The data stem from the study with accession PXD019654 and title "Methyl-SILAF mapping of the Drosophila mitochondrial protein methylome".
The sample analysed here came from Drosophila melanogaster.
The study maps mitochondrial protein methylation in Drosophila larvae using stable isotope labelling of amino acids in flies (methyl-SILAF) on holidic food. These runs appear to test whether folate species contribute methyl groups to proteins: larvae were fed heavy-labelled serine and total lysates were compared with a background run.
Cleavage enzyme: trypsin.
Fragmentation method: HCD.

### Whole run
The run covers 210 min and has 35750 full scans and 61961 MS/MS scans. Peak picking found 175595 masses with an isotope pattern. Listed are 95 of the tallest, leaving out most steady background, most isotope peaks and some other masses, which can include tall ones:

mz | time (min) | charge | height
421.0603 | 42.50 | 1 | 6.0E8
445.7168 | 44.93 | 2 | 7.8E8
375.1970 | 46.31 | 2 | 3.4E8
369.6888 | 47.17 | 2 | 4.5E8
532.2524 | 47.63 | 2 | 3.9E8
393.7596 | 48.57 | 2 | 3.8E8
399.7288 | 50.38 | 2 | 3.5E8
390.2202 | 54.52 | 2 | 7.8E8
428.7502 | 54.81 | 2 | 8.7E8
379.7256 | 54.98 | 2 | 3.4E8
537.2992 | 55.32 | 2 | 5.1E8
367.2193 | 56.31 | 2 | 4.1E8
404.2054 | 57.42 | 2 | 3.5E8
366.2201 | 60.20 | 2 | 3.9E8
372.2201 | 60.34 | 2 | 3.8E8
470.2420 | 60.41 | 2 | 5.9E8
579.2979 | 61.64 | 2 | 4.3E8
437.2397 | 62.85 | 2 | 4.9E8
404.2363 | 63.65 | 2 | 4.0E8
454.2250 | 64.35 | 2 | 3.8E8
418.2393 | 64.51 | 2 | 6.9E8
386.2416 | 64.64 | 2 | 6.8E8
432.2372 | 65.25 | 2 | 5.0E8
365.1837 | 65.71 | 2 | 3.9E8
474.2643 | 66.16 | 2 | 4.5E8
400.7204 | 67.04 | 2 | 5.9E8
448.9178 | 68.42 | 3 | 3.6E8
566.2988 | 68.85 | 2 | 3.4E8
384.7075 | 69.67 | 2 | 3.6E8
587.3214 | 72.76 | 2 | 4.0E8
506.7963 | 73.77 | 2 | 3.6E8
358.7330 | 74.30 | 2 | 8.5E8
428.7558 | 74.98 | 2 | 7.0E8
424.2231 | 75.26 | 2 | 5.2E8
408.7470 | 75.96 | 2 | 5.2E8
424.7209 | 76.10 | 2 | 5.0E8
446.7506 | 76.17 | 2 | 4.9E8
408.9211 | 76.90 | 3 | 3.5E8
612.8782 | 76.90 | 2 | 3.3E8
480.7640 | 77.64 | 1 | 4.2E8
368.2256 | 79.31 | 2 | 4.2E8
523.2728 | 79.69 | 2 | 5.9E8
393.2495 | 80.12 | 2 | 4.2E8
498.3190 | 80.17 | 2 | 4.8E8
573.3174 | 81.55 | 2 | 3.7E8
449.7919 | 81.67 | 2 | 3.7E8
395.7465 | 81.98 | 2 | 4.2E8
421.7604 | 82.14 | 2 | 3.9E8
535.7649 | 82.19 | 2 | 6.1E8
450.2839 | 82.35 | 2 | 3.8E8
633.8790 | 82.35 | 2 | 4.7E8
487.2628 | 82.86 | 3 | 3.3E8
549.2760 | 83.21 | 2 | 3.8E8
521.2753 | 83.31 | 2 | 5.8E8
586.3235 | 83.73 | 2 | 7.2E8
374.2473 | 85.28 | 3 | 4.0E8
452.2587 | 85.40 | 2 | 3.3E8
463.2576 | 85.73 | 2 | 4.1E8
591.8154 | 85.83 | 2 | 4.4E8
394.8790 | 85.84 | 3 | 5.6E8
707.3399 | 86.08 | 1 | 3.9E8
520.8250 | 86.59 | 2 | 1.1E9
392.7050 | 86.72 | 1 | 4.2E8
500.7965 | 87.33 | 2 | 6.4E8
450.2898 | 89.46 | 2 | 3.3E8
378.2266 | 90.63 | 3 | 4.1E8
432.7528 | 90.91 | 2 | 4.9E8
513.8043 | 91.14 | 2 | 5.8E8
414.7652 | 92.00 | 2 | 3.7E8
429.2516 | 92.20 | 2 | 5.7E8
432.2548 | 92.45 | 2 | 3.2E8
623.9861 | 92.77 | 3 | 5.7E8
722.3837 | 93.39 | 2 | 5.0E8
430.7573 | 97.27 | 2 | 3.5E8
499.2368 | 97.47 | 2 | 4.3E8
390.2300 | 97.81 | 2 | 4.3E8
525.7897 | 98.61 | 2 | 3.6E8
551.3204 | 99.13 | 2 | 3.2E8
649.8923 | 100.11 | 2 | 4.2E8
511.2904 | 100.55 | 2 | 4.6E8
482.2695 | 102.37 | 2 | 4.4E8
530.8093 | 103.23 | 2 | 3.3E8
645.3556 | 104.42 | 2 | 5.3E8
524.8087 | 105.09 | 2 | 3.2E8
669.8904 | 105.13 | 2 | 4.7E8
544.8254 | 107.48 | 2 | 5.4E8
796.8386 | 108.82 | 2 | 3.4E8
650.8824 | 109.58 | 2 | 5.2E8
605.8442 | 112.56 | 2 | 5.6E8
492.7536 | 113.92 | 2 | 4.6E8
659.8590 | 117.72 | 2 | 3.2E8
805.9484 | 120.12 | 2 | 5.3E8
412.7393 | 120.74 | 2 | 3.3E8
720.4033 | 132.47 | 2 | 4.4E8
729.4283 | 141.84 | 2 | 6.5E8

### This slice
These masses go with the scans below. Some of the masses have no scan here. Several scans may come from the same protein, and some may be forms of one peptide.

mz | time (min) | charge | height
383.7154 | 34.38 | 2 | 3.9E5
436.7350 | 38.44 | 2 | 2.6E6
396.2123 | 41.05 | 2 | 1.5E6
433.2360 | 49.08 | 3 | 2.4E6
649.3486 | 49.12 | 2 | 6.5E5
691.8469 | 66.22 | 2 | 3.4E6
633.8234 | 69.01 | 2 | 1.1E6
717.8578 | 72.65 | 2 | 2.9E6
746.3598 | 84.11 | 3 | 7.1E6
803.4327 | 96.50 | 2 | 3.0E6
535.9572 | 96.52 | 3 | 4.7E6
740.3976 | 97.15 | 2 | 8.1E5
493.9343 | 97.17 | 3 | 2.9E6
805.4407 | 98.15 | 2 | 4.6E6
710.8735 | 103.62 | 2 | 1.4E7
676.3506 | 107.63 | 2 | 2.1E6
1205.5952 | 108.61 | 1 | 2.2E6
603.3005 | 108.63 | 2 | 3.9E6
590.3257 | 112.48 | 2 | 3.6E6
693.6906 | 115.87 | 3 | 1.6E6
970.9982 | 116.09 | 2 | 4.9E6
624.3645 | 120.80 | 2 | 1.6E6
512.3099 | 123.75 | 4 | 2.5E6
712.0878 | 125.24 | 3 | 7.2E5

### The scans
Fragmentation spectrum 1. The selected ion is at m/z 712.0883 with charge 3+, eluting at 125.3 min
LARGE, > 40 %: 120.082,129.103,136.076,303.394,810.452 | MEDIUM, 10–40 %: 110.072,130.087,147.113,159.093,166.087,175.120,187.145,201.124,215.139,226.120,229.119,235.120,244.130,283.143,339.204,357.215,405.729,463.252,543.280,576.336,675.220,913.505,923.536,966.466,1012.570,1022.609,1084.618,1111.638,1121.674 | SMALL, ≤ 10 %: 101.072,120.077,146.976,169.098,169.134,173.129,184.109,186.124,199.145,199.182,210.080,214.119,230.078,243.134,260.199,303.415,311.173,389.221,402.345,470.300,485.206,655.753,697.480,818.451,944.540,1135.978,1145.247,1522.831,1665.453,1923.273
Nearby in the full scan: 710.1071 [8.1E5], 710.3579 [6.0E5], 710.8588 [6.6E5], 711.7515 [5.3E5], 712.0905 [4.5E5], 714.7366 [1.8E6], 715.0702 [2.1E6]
Interpretation: DKLLTLDNVVVLPHIGSATK at M+1 - 0.99
From: Glyoxylate reductase/hydroxypyruvate reductase (CG9331-RA, C6TP73)
Interpreted peaks:
810.452,y8
129.103,y1-H2O
1121.674,y11
1022.609,y10
1012.570,b9
339.204,b3-H2O
244.130,b2
576.336,y6
923.536,y9
110.072,imm(H)
226.120,b2-H2O
147.113,y1
130.087,y1-NH3
357.215,b3
405.729,y8²⁺
463.252,y5
1111.638,b10
913.505,b8
470.300,b4

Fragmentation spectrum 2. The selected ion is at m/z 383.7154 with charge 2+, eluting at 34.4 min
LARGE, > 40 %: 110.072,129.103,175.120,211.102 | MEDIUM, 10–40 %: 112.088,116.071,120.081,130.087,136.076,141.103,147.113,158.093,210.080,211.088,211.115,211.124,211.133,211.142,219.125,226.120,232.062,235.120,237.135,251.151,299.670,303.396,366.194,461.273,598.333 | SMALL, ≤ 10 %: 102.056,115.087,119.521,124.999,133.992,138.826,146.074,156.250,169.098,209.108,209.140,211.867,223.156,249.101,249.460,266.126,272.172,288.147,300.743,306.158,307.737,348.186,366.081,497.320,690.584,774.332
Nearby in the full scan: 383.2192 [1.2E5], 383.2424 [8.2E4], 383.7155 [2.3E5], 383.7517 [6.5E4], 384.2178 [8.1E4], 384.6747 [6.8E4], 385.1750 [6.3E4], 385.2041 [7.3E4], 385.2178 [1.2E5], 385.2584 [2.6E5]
Interpretation: APHLSNK - 0.45; or something else - 0.55
From: Protein disulfide-isomerase (ERp60, Q3YMU0), if the peptide is right
Interpreted peaks:
129.103,y1-H2O
110.072,imm(H)
147.113,y1
141.103,a2
130.087,y1-NH3
461.273,y4
598.333,y5
299.670,y5²⁺
169.098,b2
348.186,y3
288.147,b3-H2O
306.158,b3

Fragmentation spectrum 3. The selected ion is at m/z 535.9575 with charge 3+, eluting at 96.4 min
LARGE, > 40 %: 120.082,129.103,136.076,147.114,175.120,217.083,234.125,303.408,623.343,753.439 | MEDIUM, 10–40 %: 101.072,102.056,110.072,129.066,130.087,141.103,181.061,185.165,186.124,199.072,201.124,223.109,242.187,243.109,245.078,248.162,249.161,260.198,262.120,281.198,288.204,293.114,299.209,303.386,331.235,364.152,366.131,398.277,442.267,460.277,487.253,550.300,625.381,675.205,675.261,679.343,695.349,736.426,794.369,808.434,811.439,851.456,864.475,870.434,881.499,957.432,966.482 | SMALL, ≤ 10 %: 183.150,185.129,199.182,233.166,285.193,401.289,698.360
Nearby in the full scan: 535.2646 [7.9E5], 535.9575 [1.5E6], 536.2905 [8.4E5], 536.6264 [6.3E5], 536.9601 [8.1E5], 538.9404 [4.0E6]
Interpretation: GKIVNQDDLYEALK - 0.99
From: Glyoxylate reductase/hydroxypyruvate reductase (CG9331-RA, C6TP73)
Interpreted peaks:
136.076,imm(Y)
129.103,y1-H2O
623.343,y5
147.114,y1
460.277,y4
736.426,y6
260.198,y2
186.124,b2
102.056,imm(E)
364.152,YEA internal
130.087,y1-NH3
398.277,b4
101.072,imm(Q)
331.235,y3
851.456,y7
870.434,b8
281.198,b3-H2O
966.482,y8
242.187,y2-H2O
442.267,y4-H2O
299.209,b3
141.103,b3-H2O²⁺

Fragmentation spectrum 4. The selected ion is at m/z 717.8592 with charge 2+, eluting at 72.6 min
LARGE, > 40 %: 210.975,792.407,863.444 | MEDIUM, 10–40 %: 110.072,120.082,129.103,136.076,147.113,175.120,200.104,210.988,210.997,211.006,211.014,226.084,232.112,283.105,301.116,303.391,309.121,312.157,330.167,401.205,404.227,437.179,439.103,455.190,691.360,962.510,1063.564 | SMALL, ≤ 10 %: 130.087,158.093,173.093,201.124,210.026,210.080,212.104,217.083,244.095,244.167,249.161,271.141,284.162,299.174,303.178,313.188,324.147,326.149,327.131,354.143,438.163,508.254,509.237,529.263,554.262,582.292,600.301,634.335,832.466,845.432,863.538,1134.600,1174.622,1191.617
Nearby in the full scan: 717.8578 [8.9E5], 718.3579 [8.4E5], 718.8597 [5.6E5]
Interpretation: ENGATVATGMVTQR - 0.99
From: Elongation factor Tu, mitochondrial (mEFTu2, Q7K3V6)
Interpreted peaks:
863.444,y8
792.407,y7
1063.564,y10
962.510,y9
691.360,y6
175.120,y1
283.105,b3-H2O
226.084,b2-H2O
455.190,b5-H2O
301.116,b3
404.227,y3
1191.617,y12
634.335,y5
354.143,b4-H2O
554.262,b6-H2O
244.095,b2
201.124,TV internal
1134.600,y11
173.093,AT internal
303.178,y2
158.093,y1-NH3
845.432,y8-H2O

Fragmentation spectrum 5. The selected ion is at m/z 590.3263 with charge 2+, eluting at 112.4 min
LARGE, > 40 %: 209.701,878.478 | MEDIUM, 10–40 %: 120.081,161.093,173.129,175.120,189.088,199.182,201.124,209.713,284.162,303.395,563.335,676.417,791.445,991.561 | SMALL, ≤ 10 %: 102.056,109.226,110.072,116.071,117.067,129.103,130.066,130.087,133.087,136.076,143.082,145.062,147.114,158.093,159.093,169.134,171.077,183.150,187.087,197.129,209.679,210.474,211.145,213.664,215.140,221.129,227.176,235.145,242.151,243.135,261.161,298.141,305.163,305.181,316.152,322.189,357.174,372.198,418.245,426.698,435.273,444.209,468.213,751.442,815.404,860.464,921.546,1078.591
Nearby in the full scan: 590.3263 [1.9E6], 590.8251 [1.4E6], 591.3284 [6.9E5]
Interpretation: TSISDIQIFR - 0.99
From: Elongation factor Tu, mitochondrial (mEFTu2, Q7K3V6)
Interpreted peaks:
878.478,y7
676.417,y5
791.445,y6
991.561,y8
189.088,b2
563.335,y4
161.093,a2
120.081,imm(F)
175.120,y1
173.129,SI-CO internal
284.162,b3-H2O
201.124,SI internal
322.189,y2
435.273,y3
171.077,b2-H2O
1078.591,y9
158.093,y1-NH3
316.152,ISD internal
305.163,y2-NH3
298.141,ISD-H2O internal
261.161,IF internal
242.151,IQ internal
418.245,y3-NH3
860.464,y7-H2O
444.209,SDIQ internal

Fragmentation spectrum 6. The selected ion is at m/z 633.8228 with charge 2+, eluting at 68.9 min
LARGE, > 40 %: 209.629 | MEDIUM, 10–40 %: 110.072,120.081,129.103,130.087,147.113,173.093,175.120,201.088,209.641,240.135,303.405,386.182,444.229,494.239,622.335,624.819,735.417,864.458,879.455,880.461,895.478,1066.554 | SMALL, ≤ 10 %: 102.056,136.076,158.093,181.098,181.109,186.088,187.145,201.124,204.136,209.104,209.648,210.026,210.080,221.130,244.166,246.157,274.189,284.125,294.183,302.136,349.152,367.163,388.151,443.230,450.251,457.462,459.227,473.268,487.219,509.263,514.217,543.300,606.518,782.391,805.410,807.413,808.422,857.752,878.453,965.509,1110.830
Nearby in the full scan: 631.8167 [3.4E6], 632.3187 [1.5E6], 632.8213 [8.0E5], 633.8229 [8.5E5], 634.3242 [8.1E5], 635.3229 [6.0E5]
Interpretation: EATTELKGFDR - 0.99
From: Protein disulfide-isomerase (ERp60, Q3YMU0)
Interpreted peaks:
175.120,y1
494.239,y4
735.417,y6
622.335,y5
120.081,imm(F)
864.458,y7
624.819,parent-H2O²⁺
201.088,b2
173.093,a2
1066.554,y9
965.509,y8
158.093,y1-NH3
284.125,b3-H2O
302.136,b3
514.217,b5-H2O
102.056,a1

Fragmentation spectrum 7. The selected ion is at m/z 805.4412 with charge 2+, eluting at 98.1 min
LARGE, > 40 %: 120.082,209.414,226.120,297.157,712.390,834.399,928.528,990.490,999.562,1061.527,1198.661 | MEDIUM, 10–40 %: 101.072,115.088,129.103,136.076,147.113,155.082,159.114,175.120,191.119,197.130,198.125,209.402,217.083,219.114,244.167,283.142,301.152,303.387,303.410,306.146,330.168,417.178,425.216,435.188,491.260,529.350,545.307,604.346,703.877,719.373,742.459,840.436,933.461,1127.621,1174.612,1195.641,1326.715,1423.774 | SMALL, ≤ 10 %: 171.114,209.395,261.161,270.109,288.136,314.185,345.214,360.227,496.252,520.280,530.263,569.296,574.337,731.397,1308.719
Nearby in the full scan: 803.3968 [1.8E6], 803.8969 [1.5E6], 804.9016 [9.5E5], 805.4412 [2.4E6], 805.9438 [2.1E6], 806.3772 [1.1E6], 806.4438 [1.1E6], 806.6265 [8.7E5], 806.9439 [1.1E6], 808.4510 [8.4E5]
Interpretation: SVPQAQAGENVGALLR - 0.99
From: Elongation factor Tu, mitochondrial (mEFTu2, Q7K3V6)
Interpreted peaks:
1198.661,y12
712.390,y14²⁺
928.528,y9
999.562,y10
297.157,PQA internal
1127.621,y11
425.216,PQAQ internal
529.350,y5
101.072,imm(Q)
175.120,y1
742.459,y7
703.877,y14-NH3²⁺
159.114,a2
1423.774,y14
1326.715,y13
496.252,PQAQA internal
1308.719,y13-H2O
Looks chimeric with: FASEIAGVDDLGTTGR [z=2] - b2 219.114, b3 306.146, b4 435.188, y5 491.260, y6 604.346, y7 719.373, y8 834.399, y10 990.490, y11 1061.527, y12 1174.612

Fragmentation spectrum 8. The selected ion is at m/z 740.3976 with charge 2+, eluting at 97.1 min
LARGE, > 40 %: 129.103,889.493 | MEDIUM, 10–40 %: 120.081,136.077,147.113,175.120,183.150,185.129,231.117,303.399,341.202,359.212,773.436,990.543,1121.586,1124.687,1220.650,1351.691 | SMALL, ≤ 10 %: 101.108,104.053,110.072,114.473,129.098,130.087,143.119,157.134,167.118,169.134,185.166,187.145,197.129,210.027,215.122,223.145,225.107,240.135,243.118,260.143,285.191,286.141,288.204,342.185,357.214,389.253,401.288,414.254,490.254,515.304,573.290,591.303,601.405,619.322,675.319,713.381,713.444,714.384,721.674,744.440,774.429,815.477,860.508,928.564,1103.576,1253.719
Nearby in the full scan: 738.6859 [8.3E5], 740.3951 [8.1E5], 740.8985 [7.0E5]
Interpretation: KMVMTPGQAFTIR - 0.99
From: Elongation factor Tu, mitochondrial (mEFTu2, Q7K3V6)
Interpreted peaks:
889.493,y8
1121.586,y10
990.543,y9
1220.650,y11
175.120,y1
1351.691,y12
359.212,b3
120.081,imm(F)
341.202,b3-H2O
231.117,MV internal
591.303,b5
288.204,y2
260.143,b2
490.254,b4
101.108,a1
573.290,b5-H2O
774.429,y7-H2O
1103.576,y10-H2O
104.053,imm(M)
342.185,b3-NH3
243.118,b2-NH3
389.253,y3

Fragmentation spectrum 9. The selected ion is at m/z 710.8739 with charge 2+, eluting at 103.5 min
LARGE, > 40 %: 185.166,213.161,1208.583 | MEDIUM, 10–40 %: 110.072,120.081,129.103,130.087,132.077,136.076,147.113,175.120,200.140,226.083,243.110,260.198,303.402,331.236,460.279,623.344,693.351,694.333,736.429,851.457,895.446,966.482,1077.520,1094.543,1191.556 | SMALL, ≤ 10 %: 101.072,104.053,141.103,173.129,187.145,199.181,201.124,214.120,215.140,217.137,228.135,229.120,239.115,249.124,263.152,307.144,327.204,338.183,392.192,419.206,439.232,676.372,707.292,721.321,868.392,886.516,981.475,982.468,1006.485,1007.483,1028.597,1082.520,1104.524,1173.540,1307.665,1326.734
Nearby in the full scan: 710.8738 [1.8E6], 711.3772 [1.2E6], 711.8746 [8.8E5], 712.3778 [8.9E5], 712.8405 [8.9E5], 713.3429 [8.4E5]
Against scan 3, the neutral mass is about 185.12 Da lighter. Shared peaks include that scan's y1, y2, y3, y4, y5, y6, y7 and y8. Moved by the same mass: that scan's b4 to 213.161 (b2 here).
Interpretation: IVNQDDLYEALK - 0.99
From: Glyoxylate reductase/hydroxypyruvate reductase (CG9331-RA, C6TP73)
Interpreted peaks:
185.166,a2
213.161,b2
1208.583,y10
966.482,y8
129.103,y1-H2O
623.344,y5
147.113,y1
136.076,imm(Y)
460.279,y4
851.457,y7
331.236,y3
243.110,NQ internal
736.429,y6
1191.556,y10-NH3
130.087,y1-NH3
260.198,y2
1077.520,y9-NH3
1094.543,y9
101.072,imm(Q)
1307.665,y11
229.120,DL internal
201.124,DL-CO internal
214.120,VN internal
327.204,b3

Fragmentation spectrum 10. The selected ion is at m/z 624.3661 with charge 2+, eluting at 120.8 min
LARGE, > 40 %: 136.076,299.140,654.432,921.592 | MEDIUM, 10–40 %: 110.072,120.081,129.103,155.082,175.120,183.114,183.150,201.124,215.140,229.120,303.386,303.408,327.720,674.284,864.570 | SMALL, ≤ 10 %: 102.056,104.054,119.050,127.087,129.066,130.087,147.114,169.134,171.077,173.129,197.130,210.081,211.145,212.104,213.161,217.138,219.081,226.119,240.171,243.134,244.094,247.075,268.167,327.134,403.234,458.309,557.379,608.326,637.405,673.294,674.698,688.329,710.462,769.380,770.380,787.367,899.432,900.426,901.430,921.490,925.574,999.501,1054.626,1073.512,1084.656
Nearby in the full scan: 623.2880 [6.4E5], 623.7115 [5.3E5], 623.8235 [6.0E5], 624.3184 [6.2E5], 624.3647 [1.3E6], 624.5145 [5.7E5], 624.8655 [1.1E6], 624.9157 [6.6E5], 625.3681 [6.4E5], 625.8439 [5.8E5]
Interpretation: YYGPIPVGLIR - 0.99
From: Mitochondrial inner membrane protease subunit (CG9240-RA, B3DML2)
Interpreted peaks:
136.076,imm(Y)
654.432,y6
921.592,y9
299.140,a2
155.082,GP internal
864.570,y8
175.120,y1
183.150,PI-CO internal
327.720,y6²⁺
327.134,b2
169.134,PV-CO internal
458.309,y4
127.087,GP-CO internal
1084.656,y10
268.167,GPI internal
211.145,PI internal
197.130,PV internal
557.379,y5
637.405,y6-NH3

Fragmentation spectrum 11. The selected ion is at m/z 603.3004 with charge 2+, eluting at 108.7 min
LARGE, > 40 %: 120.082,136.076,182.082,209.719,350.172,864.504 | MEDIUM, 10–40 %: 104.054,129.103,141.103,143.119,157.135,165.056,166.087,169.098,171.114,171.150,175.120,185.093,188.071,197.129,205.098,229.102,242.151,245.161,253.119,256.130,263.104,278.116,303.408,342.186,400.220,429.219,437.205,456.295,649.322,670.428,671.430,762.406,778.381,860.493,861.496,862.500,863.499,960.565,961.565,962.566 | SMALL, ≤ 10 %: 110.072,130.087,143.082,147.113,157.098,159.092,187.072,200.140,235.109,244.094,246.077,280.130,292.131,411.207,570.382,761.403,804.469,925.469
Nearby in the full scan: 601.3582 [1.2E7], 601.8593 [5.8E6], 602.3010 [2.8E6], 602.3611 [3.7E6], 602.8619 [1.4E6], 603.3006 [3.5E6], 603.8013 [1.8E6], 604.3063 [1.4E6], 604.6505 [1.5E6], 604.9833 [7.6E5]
Interpretation: GLAGEPMLSPAY - 0.99
From: Glyoxylate reductase/hydroxypyruvate reductase (CG9331-RA, C6TP73)
Interpreted peaks:
136.076,imm(Y)
350.172,y3
182.082,y1
242.151,b3
143.119,a2
171.114,b2
429.219,PMLS internal
437.205,y4
104.054,imm(M)
778.381,y7
342.186,PML internal
256.130,SPA internal
253.119,y2
235.109,y2-H2O

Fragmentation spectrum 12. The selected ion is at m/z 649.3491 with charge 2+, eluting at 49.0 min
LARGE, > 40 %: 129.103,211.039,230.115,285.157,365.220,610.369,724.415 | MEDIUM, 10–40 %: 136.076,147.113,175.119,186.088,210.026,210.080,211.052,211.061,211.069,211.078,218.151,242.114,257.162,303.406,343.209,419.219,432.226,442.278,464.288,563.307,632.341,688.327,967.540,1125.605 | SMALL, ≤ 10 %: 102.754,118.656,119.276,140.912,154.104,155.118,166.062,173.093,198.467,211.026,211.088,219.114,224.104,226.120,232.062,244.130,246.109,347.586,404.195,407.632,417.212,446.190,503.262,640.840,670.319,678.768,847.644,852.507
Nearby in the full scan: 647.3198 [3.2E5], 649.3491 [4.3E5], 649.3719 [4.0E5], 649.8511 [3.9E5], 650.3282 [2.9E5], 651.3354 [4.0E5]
Interpretation: ATSADKNPAPGLR - 0.99
From: Elongation factor Tu, mitochondrial (mEFTu2, Q7K3V6)
Interpreted peaks:
610.369,y6
724.415,y7
442.278,y4
688.327,b7
175.119,y1
1125.605,y11
242.114,b3-H2O
563.307,y11²⁺
967.540,y9
852.507,y8
670.319,b7-H2O
446.190,b5
226.120,APG internal
640.840,parent-NH3²⁺
173.093,b2

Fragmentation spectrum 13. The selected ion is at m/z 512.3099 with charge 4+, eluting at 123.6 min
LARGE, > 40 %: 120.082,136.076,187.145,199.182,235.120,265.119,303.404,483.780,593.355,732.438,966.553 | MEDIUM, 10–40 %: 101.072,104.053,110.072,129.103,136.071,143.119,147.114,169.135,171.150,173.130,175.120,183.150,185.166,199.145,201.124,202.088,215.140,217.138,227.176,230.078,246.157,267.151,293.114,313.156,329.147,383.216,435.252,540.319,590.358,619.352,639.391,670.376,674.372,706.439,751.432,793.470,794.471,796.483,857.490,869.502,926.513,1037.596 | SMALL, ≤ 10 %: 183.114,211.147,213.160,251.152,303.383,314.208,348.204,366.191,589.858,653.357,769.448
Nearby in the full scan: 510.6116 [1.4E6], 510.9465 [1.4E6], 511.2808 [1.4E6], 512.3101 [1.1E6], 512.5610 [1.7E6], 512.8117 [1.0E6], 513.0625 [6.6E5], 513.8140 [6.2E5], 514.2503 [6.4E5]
Interpretation: LLTLDNVVVLPHIGSATKR - 0.99
From: Glyoxylate reductase/hydroxypyruvate reductase (CG9331-RA, C6TP73)
Interpreted peaks:
199.182,a2
966.553,y9
732.438,y7
483.780,y9²⁺
619.352,y6
227.176,b2
175.120,y1
435.252,y8²⁺
110.072,imm(H)
751.432,b7-H2O
670.376,b6
869.502,y8
639.391,y12²⁺
329.147,DNV internal
540.319,y10²⁺
653.357,b6-NH3
589.858,y11²⁺
769.448,b7
348.204,LPH internal

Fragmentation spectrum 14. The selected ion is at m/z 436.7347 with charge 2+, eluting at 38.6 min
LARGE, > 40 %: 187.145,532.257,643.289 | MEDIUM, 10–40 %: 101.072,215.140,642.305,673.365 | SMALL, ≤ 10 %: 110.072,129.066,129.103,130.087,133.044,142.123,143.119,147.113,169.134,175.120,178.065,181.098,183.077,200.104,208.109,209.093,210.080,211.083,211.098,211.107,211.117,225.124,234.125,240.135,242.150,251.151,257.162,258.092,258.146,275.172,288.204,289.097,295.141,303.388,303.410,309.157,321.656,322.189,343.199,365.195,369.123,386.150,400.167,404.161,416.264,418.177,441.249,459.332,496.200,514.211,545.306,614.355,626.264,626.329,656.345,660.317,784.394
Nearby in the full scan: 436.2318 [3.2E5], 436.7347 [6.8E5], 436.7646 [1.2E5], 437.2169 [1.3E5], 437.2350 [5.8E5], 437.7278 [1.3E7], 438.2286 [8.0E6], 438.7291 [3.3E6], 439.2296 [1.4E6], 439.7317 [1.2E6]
Interpretation: AQQEQLR - 0.75; or something else - 0.25
From: MIP12466p (lincRNA.331, D0IQC0), if the peptide is right
Interpreted peaks:
101.072,imm(Q)
673.365,y5
175.120,y1
183.077,b2-NH3
545.306,y4
200.104,b2
784.394,y6-NH3
416.264,y3
656.345,y5-NH3
288.204,y2

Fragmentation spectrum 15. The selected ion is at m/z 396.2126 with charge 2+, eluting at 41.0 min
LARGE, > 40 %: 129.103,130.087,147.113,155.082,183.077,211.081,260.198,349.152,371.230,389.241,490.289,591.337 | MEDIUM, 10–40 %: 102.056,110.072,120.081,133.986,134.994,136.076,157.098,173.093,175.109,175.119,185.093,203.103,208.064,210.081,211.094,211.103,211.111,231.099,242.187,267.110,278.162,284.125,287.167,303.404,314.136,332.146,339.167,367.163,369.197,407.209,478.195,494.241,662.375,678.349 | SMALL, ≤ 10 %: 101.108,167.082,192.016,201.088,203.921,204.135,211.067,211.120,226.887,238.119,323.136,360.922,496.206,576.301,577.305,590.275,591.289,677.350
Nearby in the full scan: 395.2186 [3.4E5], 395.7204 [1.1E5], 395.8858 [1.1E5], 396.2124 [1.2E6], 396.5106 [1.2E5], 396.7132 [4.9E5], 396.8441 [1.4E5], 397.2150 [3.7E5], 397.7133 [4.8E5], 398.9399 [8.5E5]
Compared with scan 6, the neutral mass is about 475.22 Da lighter. The peaks in common include that scan's b2. Moved by the same mass: that scan's y5 to 147.113 (y1 here), y6 to 260.198 (y2 here), y7 to 389.241 (y3 here), y8 to 490.289 (y4 here), y9 to 591.337 (y5 here).
Interpretation: EATTELK - 0.99
From: Protein disulfide-isomerase (ERp60, Q3YMU0)
Interpreted peaks:
147.113,y1
129.103,y1-H2O
490.289,y4
260.198,y2
591.337,y5
130.087,y1-NH3
371.230,y3-H2O
183.077,b2-H2O
389.241,y3
173.093,a2
203.103,TT internal
185.093,TT-H2O internal
102.056,a1
231.099,TE internal
284.125,b3-H2O
332.146,TTE internal
175.109,TT-CO internal
314.136,TTE-H2O internal
242.187,y2-H2O
662.375,y6
287.167,y5-H2O²⁺
201.088,b2
101.108,imm(K)

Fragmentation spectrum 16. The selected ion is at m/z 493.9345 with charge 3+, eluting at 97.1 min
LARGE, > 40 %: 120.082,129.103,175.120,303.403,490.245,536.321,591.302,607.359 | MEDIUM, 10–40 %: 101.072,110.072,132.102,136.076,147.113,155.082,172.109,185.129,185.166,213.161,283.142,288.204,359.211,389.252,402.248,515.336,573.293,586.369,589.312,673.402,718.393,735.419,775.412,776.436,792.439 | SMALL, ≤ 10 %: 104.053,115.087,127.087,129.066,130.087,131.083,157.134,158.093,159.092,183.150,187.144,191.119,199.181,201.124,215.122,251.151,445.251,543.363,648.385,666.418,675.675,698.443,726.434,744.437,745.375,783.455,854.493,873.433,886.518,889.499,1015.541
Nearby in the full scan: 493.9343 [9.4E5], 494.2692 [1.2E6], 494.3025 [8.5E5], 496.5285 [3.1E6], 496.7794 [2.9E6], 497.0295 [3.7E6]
Same neutral mass as scan 8, in a different charge state and at about the same time. Shared peaks include that scan's b3, b5, y1, y2, y3 and y8.
Interpretation: KMVMTPGQAFTIR - 0.99
From: Elongation factor Tu, mitochondrial (mEFTu2, Q7K3V6)
Interpreted peaks:
607.359,y5
536.321,y4
120.082,imm(F)
175.120,y1
591.302,b5
389.252,y3
792.439,y7
101.072,imm(Q)
573.293,b5-H2O
283.142,PGQ internal
288.204,y2
775.412,y7-NH3
735.419,y6
718.393,y6-NH3
155.082,PG internal
359.211,b3
158.093,y1-NH3
889.499,y8
873.433,b8
445.251,y8²⁺
745.375,b7
104.053,imm(M)
127.087,PG-CO internal

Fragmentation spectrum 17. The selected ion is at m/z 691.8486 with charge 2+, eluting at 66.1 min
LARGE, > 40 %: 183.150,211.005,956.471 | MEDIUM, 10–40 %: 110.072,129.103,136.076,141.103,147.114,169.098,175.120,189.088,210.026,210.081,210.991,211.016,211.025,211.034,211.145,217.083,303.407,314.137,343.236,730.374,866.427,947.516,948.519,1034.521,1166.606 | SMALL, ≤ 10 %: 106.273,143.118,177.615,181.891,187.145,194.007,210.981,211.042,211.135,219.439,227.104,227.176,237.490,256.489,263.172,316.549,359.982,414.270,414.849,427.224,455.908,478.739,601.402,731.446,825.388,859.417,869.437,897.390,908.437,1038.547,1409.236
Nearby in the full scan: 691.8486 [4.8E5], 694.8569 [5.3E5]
Interpretation: SEPIPESNDAPVK - 0.99
From: Protein disulfide-isomerase (ERp60, Q3YMU0)
Interpreted peaks:
956.471,y9
314.137,b3
129.103,y1-H2O
147.114,y1
217.083,b2
730.374,y7
1166.606,y11
189.088,a2
343.236,y3
478.739,y9²⁺
414.270,y4
859.417,y8
427.224,b4

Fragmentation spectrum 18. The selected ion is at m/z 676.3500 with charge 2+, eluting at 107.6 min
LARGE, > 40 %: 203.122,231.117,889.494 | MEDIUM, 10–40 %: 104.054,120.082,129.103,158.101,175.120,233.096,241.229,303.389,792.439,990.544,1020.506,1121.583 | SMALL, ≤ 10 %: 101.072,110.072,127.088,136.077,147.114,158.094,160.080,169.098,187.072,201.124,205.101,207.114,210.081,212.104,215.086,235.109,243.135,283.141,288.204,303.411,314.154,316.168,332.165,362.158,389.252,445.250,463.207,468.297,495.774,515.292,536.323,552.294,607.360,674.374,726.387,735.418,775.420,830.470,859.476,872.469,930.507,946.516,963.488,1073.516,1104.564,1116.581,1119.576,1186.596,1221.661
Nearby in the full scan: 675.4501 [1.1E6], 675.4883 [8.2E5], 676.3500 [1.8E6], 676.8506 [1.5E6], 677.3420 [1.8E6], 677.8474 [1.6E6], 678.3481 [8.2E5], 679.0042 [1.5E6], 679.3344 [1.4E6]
Against scan 8, this peptide measures about 128.10 Da lighter. Recurring here: that scan's y1, y2, y3, y8, y9 and y10. Moved by the same mass: that scan's b3 to 231.117 (b2 here), b4 to 362.158 (b3 here), b5 to 463.207 (b4 here).
Interpretation: MVMTPGQAFTIR - 0.99
From: Elongation factor Tu, mitochondrial (mEFTu2, Q7K3V6)
Interpreted peaks:
889.494,y8
203.122,a2
231.117,b2
1121.583,y10
104.054,imm(M)
120.082,imm(F)
990.544,y9
175.120,y1
233.096,MT internal
792.439,y7
362.158,b3
607.360,y5
463.207,b4
205.101,MT-CO internal
332.165,VMT internal
445.250,y8²⁺
735.418,y6
288.204,y2
872.469,y8-NH3
283.141,PGQ internal
389.252,y3
101.072,imm(Q)
536.323,y4
314.154,VMT-H2O internal
215.086,MT-H2O internal
552.294,y10-H2O²⁺
495.774,y9²⁺
775.420,y7-NH3
1104.564,y10-NH3
158.094,y1-NH3

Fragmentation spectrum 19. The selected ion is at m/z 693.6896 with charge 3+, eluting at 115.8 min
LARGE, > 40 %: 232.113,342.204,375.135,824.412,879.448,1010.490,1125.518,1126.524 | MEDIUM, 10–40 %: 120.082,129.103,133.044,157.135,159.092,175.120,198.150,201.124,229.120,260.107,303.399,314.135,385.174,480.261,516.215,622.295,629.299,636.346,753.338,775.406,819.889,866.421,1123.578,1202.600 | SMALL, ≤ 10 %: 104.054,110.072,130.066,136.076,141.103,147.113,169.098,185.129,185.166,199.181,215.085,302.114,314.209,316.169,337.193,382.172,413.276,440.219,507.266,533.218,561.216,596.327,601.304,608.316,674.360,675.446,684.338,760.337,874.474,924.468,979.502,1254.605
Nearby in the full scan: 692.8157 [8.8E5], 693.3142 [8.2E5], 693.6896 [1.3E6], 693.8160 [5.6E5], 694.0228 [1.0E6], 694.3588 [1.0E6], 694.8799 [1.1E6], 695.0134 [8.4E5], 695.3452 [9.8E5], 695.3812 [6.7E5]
Interpretation: IDIVPSEAMLMPGEHGQVR - 0.99
From: Elongation factor Tu, mitochondrial (mEFTu2, Q7K3V6)
Interpreted peaks:
879.448,y8
1010.490,y9
342.204,b3
229.120,b2
175.120,y1
1123.578,y10
385.174,PSEA internal
629.299,PSEAML internal
516.215,PSEAM internal
819.889,y15²⁺
314.135,PSE internal
201.124,a2
596.327,y5
440.219,y8²⁺
1254.605,y11
110.072,imm(H)
104.054,imm(M)
314.209,a3
316.169,AML internal
Looks chimeric with: C[Carbamidomethyl]VDWMGGVGFTR [z=2] - b2 260.107, b3 375.135, y4 480.261, b4 561.216, y6 636.346, y8 824.412, y10 1125.518

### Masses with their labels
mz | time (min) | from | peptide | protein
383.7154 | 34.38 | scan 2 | APHLSNK (only a guess) | ERp60, if the peptide is right
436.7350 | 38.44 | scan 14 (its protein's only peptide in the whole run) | AQQEQLR (uncertain) | lincRNA.331, if the peptide is right (rests on one peptide)
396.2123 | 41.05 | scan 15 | EATTELK | ERp60
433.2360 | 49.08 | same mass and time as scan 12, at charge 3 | ATSADKNPAPGLR | mEFTu2
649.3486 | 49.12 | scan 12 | ATSADKNPAPGLR | mEFTu2
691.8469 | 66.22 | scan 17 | SEPIPESNDAPVK | ERp60
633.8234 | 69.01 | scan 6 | EATTELKGFDR | ERp60
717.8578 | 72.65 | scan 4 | ENGATVATGMVTQR | mEFTu2
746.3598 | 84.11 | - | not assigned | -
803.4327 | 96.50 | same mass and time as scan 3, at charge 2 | GKIVNQDDLYEALK | Glyoxylate reductase/hydroxypyruvate reductase (C6TP73)
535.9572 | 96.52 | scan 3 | GKIVNQDDLYEALK | Glyoxylate reductase/hydroxypyruvate reductase (C6TP73)
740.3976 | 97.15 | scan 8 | KMVMTPGQAFTIR | mEFTu2
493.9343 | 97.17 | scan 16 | KMVMTPGQAFTIR | mEFTu2
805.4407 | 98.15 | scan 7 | SVPQAQAGENVGALLR | mEFTu2
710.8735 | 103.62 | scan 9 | IVNQDDLYEALK | Glyoxylate reductase/hydroxypyruvate reductase (C6TP73)
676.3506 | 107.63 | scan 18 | MVMTPGQAFTIR | mEFTu2
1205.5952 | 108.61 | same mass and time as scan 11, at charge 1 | GLAGEPMLSPAY | Glyoxylate reductase/hydroxypyruvate reductase (C6TP73)
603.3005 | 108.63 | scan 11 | GLAGEPMLSPAY | Glyoxylate reductase/hydroxypyruvate reductase (C6TP73)
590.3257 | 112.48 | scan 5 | TSISDIQIFR | mEFTu2
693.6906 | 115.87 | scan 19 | IDIVPSEAMLMPGEHGQVR | mEFTu2
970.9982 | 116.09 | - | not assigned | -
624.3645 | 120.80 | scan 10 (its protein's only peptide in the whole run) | YYGPIPVGLIR | Mitochondrial inner membrane protease subunit (B3DML2) (rests on one peptide)
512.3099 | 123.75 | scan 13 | LLTLDNVVVLPHIGSATKR | Glyoxylate reductase/hydroxypyruvate reductase (C6TP73)
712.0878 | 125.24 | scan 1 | DKLLTLDNVVVLPHIGSATK at M+1 | Glyoxylate reductase/hydroxypyruvate reductase (C6TP73)

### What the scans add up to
- Scans 1, 3, 9, 11 and 13: 5 peptides of Glyoxylate reductase/hydroxypyruvate reductase (CG9331-RA, C6TP73). These scans cover residues 290-303, 324-344 and 360-371 of its 371 residues.
- Scans 4, 5, 7, 8, 12, 16, 18 and 19: 7 peptides of Elongation factor Tu, mitochondrial (mEFTu2, Q7K3V6). These scans cover residues 41-53, 300-309, 311-326, 388-406 and 412-438 of its 456 residues.
- Scans 6, 15 and 17: 3 peptides of Protein disulfide-isomerase (ERp60, Q3YMU0). These scans cover residues 355-367 and 470-480 of its 489 residues. Scan 2 may belong here too.